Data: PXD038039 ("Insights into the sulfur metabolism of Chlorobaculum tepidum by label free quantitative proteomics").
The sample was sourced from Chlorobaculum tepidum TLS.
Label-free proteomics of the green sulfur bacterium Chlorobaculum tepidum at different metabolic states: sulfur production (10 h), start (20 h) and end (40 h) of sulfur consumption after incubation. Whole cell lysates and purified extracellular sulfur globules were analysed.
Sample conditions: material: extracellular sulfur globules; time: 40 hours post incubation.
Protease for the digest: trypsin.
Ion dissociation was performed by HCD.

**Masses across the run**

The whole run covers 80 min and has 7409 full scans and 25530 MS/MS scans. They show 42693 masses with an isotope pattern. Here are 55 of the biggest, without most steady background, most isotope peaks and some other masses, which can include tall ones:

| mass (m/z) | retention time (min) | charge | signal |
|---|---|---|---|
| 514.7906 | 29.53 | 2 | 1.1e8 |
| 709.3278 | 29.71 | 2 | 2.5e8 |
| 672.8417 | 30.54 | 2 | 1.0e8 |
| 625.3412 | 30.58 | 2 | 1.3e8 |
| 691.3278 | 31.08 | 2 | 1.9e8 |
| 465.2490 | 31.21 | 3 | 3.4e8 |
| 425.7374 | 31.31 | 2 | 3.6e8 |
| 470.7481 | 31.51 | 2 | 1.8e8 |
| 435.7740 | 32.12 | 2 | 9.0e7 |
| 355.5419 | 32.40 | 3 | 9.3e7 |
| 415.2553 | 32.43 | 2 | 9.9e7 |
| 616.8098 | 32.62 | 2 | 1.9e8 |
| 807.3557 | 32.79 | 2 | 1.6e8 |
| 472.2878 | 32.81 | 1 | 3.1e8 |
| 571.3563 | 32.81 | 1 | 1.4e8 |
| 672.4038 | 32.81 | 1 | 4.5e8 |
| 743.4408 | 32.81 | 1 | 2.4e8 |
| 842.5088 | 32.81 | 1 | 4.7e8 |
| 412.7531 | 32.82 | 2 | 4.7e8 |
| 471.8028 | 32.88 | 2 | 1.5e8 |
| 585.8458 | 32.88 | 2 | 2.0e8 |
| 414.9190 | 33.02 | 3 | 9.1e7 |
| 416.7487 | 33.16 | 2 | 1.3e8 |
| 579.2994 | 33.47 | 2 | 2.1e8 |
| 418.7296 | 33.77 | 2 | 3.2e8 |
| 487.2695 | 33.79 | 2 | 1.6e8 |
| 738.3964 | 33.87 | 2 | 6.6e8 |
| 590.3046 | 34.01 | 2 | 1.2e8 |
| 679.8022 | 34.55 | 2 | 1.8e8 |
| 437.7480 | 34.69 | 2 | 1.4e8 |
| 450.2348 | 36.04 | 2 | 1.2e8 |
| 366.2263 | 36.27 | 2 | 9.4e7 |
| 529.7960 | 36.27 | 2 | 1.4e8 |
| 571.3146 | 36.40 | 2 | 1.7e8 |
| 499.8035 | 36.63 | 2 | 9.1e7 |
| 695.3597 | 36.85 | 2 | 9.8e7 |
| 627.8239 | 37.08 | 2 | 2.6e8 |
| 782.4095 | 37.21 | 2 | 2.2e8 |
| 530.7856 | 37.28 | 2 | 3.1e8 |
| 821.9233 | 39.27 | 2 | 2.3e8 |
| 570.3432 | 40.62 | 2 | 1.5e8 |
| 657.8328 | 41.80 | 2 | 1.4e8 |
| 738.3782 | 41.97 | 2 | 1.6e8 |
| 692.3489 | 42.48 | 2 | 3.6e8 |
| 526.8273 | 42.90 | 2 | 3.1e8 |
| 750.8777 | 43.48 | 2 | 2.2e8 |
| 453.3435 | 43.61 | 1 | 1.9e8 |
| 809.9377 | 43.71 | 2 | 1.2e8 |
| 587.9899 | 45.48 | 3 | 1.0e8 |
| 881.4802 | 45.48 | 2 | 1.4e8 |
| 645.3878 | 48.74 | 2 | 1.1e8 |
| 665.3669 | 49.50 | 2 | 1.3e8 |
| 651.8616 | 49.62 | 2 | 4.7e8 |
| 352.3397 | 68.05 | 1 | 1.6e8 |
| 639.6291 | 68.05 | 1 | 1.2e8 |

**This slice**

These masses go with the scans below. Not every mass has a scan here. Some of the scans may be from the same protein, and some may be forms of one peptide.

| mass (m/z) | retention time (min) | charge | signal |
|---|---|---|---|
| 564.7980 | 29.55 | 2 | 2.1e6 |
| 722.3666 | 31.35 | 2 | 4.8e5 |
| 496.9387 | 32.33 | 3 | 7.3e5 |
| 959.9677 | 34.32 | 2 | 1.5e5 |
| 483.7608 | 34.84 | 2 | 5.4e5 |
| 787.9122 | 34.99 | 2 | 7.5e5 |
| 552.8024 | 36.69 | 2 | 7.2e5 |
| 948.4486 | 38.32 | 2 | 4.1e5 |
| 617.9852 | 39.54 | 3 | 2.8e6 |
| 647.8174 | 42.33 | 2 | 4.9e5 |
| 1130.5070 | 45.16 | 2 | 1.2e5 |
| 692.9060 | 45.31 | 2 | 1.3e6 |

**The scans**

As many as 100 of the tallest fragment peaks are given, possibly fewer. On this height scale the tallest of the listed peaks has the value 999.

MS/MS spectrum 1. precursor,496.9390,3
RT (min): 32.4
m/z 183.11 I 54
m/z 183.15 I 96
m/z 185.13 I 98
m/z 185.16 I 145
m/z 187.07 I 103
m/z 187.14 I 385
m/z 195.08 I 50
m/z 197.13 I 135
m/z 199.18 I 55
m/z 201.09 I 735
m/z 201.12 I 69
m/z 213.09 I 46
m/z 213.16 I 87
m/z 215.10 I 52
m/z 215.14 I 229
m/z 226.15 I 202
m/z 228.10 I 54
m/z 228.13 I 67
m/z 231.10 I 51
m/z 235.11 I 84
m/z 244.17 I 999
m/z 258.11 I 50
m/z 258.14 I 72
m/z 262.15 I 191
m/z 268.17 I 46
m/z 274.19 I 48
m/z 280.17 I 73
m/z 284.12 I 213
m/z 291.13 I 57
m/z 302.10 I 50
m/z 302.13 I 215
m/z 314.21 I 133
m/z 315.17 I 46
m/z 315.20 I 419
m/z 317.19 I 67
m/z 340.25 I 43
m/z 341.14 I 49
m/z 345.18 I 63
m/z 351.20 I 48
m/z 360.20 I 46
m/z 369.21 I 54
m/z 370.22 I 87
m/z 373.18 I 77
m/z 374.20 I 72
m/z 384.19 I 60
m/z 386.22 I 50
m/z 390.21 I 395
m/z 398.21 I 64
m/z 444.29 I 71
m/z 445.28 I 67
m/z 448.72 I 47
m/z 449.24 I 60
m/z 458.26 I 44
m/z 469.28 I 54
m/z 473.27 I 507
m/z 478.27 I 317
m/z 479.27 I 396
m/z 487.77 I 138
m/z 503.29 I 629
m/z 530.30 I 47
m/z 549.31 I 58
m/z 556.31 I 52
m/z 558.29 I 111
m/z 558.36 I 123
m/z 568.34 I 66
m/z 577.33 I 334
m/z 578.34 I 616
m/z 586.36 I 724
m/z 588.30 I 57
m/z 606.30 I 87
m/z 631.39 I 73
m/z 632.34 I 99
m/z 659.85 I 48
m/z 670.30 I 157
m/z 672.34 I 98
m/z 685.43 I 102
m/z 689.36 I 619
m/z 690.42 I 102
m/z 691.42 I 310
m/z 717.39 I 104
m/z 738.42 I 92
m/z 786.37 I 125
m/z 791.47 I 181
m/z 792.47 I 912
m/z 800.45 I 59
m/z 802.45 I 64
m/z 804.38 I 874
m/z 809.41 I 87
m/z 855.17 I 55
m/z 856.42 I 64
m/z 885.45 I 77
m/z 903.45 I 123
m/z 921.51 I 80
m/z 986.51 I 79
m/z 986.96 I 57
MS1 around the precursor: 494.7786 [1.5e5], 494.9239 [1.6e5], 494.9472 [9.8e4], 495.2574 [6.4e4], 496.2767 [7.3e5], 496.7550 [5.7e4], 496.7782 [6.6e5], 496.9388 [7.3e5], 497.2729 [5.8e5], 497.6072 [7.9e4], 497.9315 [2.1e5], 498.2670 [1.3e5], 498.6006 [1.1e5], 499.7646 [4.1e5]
Peak identities: 262.15: y2 +SR, 390.21: y3 +Q, 503.29: y4 +L, 632.34: y5 +E, 689.36: y6 +G, 804.38: y7 +D, 903.45: y8 +V, 374.20: b4, 473.27: b5 +V, 586.36: b6 +L, 685.43: b7 +V, 800.45: b8 +D, 986.51: b10 +GE, 373.18: y3-NH3, 672.34: y6-NH3, 786.37: y7-H2O, 885.45: y8-H2O, 228.13: b5-H2O(2+), 568.34: b6-H2O, 445.28: a5, 558.36: a6, 258.14: internal SAV, 302.10: internal DGE, 345.18: internal SSAV
Best match: KSSAVLVDGELQSR
Assignment confidence: very high, 99%
Probably mixed in: AETLVYAPK [z=2] - 201.09: b2, 244.17: y2, 302.13: b3, 315.20: y3, 478.27: y4, 577.33: y5, 690.42: y6, 791.47: y7

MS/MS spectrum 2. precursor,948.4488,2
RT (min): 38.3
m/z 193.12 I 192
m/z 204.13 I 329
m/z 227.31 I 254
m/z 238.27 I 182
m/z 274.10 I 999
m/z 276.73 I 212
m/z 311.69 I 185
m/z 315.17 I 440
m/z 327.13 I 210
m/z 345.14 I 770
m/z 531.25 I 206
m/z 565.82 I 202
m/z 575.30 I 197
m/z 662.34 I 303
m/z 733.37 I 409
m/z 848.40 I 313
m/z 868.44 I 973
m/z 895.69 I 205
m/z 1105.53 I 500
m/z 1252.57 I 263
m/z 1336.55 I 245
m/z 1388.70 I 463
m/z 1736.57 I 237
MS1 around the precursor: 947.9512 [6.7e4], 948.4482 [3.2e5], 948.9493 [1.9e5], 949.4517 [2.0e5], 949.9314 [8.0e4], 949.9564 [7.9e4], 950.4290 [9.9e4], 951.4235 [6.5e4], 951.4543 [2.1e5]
Peak identities: 204.13: y2 +GK, 575.30: y5 +EIE, 662.34: y6 +S, 733.37: y7 +A, 848.40: y8 +D, 1105.53: y11 +SGI, 1252.57: y12 +M(+15.99), 274.10: b3 +SAD, 345.14: b4 +A, 315.17: y3-H2O, 1388.70: y14-CH4SO, 327.13: b4-H2O
Best match: SADAVSLM(+15.99)SGIDASEIEGK
Assignment confidence: very high, 99%

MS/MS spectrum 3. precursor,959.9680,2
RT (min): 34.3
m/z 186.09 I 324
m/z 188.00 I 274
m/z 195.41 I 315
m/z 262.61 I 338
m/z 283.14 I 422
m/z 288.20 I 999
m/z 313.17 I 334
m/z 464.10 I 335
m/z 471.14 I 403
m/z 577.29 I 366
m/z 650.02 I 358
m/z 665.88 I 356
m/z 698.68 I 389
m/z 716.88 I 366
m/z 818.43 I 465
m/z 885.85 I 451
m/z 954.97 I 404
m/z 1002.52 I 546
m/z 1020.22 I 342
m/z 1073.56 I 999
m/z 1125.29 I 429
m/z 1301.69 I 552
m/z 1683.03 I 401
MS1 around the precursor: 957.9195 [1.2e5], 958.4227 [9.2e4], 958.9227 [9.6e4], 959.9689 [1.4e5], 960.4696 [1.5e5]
Peak identities: 288.20: y2 +LR, 577.29: y5 +SSD, 818.43: y7 +LQ, 186.09: b2 +NA, 1002.52: y9-CH4SO, 1073.56: y10-CH4SO, 283.14: internal PAN
Best match: NASPANGAVATM(+15.99)LQSSDLR
Assignment confidence: low, 60%
Close rivals: other [low, 40%]

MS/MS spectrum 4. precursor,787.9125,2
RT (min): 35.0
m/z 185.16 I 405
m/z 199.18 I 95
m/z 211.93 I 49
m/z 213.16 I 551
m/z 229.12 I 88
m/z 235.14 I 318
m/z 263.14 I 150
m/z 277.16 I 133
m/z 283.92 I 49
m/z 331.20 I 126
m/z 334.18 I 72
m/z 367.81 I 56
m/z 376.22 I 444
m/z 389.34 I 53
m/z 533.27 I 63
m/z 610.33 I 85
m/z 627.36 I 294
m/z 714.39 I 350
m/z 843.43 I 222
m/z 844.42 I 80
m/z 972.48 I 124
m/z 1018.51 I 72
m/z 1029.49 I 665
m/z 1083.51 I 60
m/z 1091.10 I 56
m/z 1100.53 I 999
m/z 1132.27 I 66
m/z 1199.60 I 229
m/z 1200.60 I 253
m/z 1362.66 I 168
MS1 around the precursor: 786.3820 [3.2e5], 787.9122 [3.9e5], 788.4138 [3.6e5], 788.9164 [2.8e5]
Peak identities: 627.36: y5, 714.39: y6 +S, 843.43: y7 +E, 972.48: y8 +E, 1029.49: y9 +G, 1100.53: y10 +A, 1199.60: y11 +V, 1362.66: y12 +Y, 213.16: b2 +VL, 376.22: b3 +Y, 610.33: y5-NH3, 1083.51: y10-NH3, 185.16: a2, 235.14: internal YV-CO, 263.14: internal YV, 277.16: internal LY, 334.18: internal YVA, 1200.60: y11 13C
Best match: VLYVAGEESPNQIR
Assignment confidence: very high, 99%

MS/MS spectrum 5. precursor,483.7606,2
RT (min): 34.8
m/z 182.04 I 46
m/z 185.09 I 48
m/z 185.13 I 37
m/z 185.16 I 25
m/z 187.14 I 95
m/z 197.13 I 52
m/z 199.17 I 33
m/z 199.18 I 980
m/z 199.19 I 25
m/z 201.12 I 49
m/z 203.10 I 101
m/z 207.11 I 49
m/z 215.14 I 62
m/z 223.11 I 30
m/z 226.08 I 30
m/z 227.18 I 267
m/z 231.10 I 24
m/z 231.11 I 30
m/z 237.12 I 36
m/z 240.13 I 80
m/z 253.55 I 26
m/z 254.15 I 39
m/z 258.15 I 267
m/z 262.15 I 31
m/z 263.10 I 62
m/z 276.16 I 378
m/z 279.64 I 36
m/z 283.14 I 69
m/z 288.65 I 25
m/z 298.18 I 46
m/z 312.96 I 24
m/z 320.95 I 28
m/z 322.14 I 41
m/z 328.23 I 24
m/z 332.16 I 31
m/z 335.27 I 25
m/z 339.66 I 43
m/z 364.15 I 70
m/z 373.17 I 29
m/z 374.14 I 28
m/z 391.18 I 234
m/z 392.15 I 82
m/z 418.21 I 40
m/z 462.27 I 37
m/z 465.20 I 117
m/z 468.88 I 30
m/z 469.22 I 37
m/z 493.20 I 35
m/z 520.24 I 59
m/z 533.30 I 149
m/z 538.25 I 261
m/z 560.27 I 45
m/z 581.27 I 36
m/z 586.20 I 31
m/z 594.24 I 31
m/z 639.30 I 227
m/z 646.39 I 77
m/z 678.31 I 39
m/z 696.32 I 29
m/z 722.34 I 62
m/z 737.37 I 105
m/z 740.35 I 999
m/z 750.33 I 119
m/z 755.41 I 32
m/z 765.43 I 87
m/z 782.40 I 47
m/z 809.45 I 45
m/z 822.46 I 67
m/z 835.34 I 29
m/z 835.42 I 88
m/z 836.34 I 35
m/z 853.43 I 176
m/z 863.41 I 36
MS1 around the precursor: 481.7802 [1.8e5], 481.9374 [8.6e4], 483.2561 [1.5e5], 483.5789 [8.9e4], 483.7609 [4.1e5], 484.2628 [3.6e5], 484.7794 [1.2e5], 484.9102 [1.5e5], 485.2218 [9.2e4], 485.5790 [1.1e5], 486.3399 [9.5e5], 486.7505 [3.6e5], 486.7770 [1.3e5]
Peak identities: 276.16: y2 +EK, 391.18: y3 +D, 538.25: y4 +F, 639.30: y5 +T, 740.35: y6 +T, 853.43: y7 +L, 227.18: b2 +LL, 328.23: b3 +T, 258.15: y2-H2O, 373.17: y3-H2O, 520.24: y4-H2O, 722.34: y6-H2O, 835.42: y7-H2O, 418.21: y7-H2O(2+), 199.18: a2, 185.09: internal TT-H2O, 187.14: internal LT-CO, 197.13: internal LT-H2O, 203.10: internal TT, 215.14: internal LT, 263.10: internal FD, 364.15: internal TFD, 374.14: internal FDE-H2O, 392.15: internal FDE, 465.20: internal TTFD, 493.20: internal TFDE
Best match: LLTTFDEK
Assignment confidence: very high, 99%

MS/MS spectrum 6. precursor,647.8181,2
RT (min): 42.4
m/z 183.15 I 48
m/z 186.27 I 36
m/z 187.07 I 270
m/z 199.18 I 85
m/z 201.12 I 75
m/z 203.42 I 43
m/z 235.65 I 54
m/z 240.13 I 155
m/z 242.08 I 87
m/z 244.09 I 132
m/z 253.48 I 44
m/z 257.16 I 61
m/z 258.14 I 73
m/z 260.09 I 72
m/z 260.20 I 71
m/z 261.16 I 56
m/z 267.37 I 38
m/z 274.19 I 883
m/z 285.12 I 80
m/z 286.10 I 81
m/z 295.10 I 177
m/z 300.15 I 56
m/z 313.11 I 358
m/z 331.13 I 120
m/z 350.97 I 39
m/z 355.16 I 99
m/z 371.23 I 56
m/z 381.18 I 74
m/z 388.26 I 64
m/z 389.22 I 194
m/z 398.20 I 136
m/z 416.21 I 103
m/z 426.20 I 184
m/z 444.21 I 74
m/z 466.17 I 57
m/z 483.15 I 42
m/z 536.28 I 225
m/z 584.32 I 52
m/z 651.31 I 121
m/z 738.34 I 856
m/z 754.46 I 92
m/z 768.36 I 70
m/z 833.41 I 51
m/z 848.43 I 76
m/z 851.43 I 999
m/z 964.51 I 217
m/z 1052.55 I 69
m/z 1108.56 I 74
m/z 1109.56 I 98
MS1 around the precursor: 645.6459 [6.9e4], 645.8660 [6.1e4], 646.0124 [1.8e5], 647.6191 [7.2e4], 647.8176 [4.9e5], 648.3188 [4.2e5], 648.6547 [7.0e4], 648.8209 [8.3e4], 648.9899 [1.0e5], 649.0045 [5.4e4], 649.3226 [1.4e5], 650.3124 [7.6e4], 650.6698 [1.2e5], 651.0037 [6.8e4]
Peak identities: 274.19: y2 +VR, 389.22: y3 +D, 536.28: y4 +F, 651.31: y5 +D, 738.34: y6 +S, 851.43: y7 +I, 964.51: y8 +I, 1108.56: y10 +GS, 187.07: b2 +AD, 244.09: b3 +G, 331.13: b4 +S, 444.21: b5 +I, 257.16: y2-NH3, 833.41: y7-H2O, 313.11: b4-H2O, 426.20: b5-H2O, 416.21: a5, 201.12: internal SI, 240.13: internal GSI-H2O, 242.08: internal DGS-H2O, 258.14: internal GSI, 260.09: internal DGS, 371.23: internal GSII, 1109.56: y10 13C
Best match: ADGSIISDFDVR
Assignment confidence: very high, 99%

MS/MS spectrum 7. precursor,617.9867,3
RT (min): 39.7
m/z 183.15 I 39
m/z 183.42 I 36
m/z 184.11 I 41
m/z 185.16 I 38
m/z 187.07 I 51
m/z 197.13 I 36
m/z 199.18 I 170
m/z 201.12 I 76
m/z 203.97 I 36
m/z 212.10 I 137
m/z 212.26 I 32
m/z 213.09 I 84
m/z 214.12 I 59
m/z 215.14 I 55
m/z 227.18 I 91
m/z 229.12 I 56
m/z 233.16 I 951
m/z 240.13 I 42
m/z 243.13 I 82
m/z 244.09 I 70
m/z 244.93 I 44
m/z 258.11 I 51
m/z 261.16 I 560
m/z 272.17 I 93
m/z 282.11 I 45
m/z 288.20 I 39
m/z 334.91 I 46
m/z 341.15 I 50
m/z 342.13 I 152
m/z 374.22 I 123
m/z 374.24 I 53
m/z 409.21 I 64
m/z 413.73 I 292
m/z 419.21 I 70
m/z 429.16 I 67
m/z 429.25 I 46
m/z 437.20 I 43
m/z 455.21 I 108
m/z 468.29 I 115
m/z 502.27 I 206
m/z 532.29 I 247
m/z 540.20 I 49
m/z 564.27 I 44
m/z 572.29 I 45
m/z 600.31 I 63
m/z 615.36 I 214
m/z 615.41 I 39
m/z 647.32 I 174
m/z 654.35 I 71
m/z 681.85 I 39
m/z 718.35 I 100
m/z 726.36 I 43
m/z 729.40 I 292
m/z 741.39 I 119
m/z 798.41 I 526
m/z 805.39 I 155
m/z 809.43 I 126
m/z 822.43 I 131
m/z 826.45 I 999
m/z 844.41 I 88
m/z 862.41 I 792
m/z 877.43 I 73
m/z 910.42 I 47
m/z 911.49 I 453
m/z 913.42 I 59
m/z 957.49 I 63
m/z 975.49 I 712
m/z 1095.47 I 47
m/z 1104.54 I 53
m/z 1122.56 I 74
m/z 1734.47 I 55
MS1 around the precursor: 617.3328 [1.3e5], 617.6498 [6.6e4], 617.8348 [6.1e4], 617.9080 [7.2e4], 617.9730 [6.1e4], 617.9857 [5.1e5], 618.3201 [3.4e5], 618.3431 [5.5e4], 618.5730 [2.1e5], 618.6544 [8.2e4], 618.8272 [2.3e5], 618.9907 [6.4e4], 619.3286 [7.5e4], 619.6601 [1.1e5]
Peak identities: 374.22: y3 +QAR, 502.27: y4 +Q, 615.36: y5 +L, 729.40: y6 +N, 826.45: y7 +P, 413.73: y7(2+), 227.18: b2 +LL, 572.29: b5 +EES, 913.42: b8 +PDE, 809.43: y7-NH3, 199.18: a2, 342.13: internal PDE, 429.16: internal ESPD, 455.21: internal PDEL
Best match: LLEESPDELPNLQQAR
Assignment confidence: very high, 99%
Probably mixed in: IFLGSADIM(+15.99)PR [z=2] - 261.16: b2, 272.17: y2, 374.24: b3, 419.21: y3, 532.29: y4, 647.32: y5, 718.35: y6, 805.39: y7, 862.41: y8, 975.49: y9, 1122.56: y10

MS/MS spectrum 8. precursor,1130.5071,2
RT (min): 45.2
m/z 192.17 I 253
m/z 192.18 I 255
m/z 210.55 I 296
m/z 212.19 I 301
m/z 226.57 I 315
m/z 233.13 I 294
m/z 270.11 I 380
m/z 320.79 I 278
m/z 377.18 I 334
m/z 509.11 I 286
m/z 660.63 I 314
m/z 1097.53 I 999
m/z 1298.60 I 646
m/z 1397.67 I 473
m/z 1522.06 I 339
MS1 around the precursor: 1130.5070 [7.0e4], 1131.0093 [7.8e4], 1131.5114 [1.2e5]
Peak identities: 377.18: y3 +SDR, 1097.53: y9, 1298.60: y11 +SN, 1397.67: y12 +V, 270.11: b3-CH4SO
Best match: M(+15.99)GEEGLTEVSNPSEFFISDR
Assignment confidence: low, 60%
Close rivals: other [low, 40%]

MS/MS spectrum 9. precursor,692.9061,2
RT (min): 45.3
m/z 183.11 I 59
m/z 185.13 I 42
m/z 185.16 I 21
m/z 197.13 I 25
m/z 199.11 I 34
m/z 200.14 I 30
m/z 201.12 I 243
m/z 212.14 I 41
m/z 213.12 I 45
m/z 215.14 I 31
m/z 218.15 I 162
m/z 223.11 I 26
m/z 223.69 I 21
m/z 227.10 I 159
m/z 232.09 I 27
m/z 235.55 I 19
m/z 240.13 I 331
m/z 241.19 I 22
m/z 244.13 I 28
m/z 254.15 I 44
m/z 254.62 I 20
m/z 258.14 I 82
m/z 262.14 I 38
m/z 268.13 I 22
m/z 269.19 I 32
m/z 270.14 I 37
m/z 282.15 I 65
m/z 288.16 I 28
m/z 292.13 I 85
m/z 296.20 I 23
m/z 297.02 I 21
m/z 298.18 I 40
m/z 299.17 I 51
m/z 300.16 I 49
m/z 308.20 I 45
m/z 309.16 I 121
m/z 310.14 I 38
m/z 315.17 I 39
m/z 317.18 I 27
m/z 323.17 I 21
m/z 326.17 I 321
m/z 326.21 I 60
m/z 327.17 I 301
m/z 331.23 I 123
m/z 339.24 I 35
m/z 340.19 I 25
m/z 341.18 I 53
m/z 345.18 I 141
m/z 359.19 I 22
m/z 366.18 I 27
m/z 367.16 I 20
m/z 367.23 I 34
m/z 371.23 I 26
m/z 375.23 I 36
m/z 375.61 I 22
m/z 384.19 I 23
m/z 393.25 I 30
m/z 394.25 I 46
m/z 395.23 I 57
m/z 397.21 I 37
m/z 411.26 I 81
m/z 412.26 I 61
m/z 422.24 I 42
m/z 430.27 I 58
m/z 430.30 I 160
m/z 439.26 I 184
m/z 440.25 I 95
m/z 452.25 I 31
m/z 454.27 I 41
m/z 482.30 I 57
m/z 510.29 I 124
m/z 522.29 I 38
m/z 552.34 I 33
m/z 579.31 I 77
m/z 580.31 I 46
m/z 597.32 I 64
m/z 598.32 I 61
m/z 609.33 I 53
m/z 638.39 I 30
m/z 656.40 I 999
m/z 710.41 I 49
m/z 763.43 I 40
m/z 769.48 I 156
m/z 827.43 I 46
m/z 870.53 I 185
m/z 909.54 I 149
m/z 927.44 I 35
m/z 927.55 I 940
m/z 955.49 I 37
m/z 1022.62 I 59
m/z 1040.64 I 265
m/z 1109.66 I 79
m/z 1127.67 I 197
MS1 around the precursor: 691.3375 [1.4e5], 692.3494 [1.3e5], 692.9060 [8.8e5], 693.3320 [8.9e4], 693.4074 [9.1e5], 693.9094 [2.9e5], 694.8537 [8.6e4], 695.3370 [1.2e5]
Peak identities: 218.15: y2 +AK, 331.23: y3 +I, 430.30: y4 +V, 656.40: y6 +PE, 769.48: y7 +I, 870.53: y8 +T, 927.55: y9 +G, 1040.64: y10 +L, 1127.67: y11 +S, 258.14: b3 +GSL, 345.18: b4 +S, 200.14: y2-H2O, 201.12: y2-NH3, 638.39: y6-H2O, 909.54: y9-H2O, 1022.62: y10-H2O, 1109.66: y11-H2O, 240.13: b3-H2O, 327.17: b4-H2O, 440.25: b5-H2O, 598.32: b7-H2O, 317.18: a4, 185.13: internal IA, 197.13: internal TI-H2O, 199.11: internal PE-CO, 215.14: internal TI, 227.10: internal PE, 270.14: internal SLS-H2O, 288.16: internal SLS, 326.17: internal PEV, 340.19: internal IPE, 359.19: internal SLGT, 371.23: internal LSLG, 439.26: internal IPEV, 510.29: internal PEVIA
Best match: GSLSLGTIPEVIAK
Assignment confidence: very high, 99%

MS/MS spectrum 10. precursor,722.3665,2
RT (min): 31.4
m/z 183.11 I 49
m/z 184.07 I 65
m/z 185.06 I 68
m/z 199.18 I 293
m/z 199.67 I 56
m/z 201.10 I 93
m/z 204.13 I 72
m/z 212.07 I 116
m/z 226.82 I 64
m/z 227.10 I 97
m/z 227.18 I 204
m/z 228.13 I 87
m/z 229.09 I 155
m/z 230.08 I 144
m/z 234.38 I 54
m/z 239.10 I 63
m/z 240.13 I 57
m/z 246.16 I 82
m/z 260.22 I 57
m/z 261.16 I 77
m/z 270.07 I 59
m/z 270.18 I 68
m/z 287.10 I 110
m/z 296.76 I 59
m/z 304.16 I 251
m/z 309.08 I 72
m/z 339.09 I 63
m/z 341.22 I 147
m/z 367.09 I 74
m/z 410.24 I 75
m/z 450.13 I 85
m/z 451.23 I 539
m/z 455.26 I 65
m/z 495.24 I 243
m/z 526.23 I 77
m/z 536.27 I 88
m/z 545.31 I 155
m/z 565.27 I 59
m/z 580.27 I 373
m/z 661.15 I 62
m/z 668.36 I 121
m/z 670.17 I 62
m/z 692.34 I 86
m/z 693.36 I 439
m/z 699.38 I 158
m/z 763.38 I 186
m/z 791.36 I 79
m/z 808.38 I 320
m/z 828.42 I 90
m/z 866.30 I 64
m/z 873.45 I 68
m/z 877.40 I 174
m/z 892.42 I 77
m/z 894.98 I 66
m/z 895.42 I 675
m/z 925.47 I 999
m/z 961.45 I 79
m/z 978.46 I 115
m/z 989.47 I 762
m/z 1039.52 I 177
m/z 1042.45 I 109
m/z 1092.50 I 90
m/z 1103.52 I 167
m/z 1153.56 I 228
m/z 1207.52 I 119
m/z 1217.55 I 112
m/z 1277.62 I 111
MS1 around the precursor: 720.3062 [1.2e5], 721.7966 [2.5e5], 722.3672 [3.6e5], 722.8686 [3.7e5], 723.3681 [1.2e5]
Peak identities: 304.16: y2 +ER, 545.31: y5 +AAV, 692.34: y6 +M(+15.99), 763.38: y7 +A, 892.42: y8 +E, 989.47: y9 +P, 495.24: y9(2+), 1103.52: y10 +N, 1217.55: y11 +N, 227.18: b2 +IL, 341.22: b3 +N, 455.26: b4 +N, 699.38: y7-CH4SO, 828.42: y8-CH4SO, 925.47: y9-CH4SO, 1039.52: y10-CH4SO, 1153.56: y11-CH4SO, 199.18: a2
Best match: ILNNPEAM(+15.99)AAVER
Assignment confidence: very high, 99%
Probably mixed in: GNDNM(+15.99)SDLEFER [z=2] - 287.10: b3, 451.23: y3, 580.27: y4, 693.36: y5, 808.38: y6, 895.42: y7, 1042.45: y8

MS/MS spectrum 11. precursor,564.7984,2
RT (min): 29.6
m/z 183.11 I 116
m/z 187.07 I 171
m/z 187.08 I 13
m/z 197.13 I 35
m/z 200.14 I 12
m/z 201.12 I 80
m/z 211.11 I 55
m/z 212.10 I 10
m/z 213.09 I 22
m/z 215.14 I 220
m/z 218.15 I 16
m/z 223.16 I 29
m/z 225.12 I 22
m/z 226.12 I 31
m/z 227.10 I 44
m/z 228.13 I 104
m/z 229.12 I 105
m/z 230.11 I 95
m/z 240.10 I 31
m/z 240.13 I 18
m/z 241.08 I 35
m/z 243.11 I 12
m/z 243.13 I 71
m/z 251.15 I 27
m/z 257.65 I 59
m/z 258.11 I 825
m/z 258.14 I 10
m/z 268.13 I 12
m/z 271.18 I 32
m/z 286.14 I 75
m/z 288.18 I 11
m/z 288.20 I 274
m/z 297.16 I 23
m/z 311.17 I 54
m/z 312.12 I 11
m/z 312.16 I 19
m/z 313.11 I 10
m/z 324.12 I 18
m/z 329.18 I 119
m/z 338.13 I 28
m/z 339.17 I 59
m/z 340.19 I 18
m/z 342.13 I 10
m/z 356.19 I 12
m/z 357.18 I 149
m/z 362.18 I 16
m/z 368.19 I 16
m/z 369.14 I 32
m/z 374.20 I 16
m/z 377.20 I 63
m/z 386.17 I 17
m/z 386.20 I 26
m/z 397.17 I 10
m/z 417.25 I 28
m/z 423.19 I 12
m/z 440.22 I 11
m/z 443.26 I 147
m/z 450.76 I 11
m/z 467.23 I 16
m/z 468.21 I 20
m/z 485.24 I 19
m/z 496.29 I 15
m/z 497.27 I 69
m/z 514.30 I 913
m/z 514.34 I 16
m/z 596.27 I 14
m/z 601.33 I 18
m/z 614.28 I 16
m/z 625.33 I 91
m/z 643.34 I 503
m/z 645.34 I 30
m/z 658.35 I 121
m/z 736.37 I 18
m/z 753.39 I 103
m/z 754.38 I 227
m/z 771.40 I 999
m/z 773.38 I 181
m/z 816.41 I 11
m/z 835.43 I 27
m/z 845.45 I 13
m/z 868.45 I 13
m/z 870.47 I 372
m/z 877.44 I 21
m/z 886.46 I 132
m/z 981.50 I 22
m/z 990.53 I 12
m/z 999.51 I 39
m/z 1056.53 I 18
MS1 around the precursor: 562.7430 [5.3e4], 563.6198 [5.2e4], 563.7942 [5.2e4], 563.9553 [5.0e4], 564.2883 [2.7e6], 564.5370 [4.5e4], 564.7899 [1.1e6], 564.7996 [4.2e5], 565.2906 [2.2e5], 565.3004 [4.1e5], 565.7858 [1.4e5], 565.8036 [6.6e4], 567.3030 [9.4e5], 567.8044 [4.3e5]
Peak identities: 218.15: y2 +AK, 443.26: y4 +PQ, 514.30: y5 +A, 257.65: y5(2+), 601.33: y6 +S, 658.35: y7 +G, 773.38: y8 +D, 886.46: y9 +L, 243.13: b2 +EI, 200.14: y2-H2O, 201.12: y2-NH3, 329.18: y3-NH3, 497.27: y5-NH3, 868.45: y9-H2O, 225.12: b2-H2O, 215.14: a2, 286.14: internal LDG, 297.16: internal APQ, 368.19: internal APQA
Best match: EILDGSAPQAK
Assignment confidence: very high, 99%

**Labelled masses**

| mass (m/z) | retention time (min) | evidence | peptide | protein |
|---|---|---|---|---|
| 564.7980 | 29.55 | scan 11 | EILDGSAPQAK | trpD |
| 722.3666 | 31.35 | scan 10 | ILNNPEAM(+15.99)AAVER | Type III restriction system endonuclease, putative (Q8KD93) |
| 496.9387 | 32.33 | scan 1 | KSSAVLVDGELQSR | ssb2 |
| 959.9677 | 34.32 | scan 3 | NASPANGAVATM(+15.99)LQSSDLR (uncertain) | fadD, if the peptide is right |
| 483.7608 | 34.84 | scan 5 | LLTTFDEK | ribF |
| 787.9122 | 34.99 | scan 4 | VLYVAGEESPNQIR | radA |
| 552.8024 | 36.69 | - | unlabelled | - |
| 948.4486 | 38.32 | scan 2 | SADAVSLM(+15.99)SGIDASEIEGK | hemD |
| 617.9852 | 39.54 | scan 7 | LLEESPDELPNLQQAR | hemD |
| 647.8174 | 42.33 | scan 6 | ADGSIISDFDVR | Type III restriction system endonuclease, putative (Q8KD93) |
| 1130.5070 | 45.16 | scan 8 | M(+15.99)GEEGLTEVSNPSEFFISDR (uncertain) | radA, if the peptide is right |
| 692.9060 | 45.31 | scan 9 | GSLSLGTIPEVIAK | hemD |

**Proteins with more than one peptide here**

- Scans 2, 7 and 9: 3 peptides of Uroporphyrinogen-III synthase (hemD, Q8KCJ3). These scans cover residues 67-82, 107-125 and 132-145 of its 246 residues.
- Scans 6 and 10: 2 peptides of Type III restriction system endonuclease, putative (CT1161, Q8KD93). These scans cover residues 72-83 and 679-691 of its 863 residues.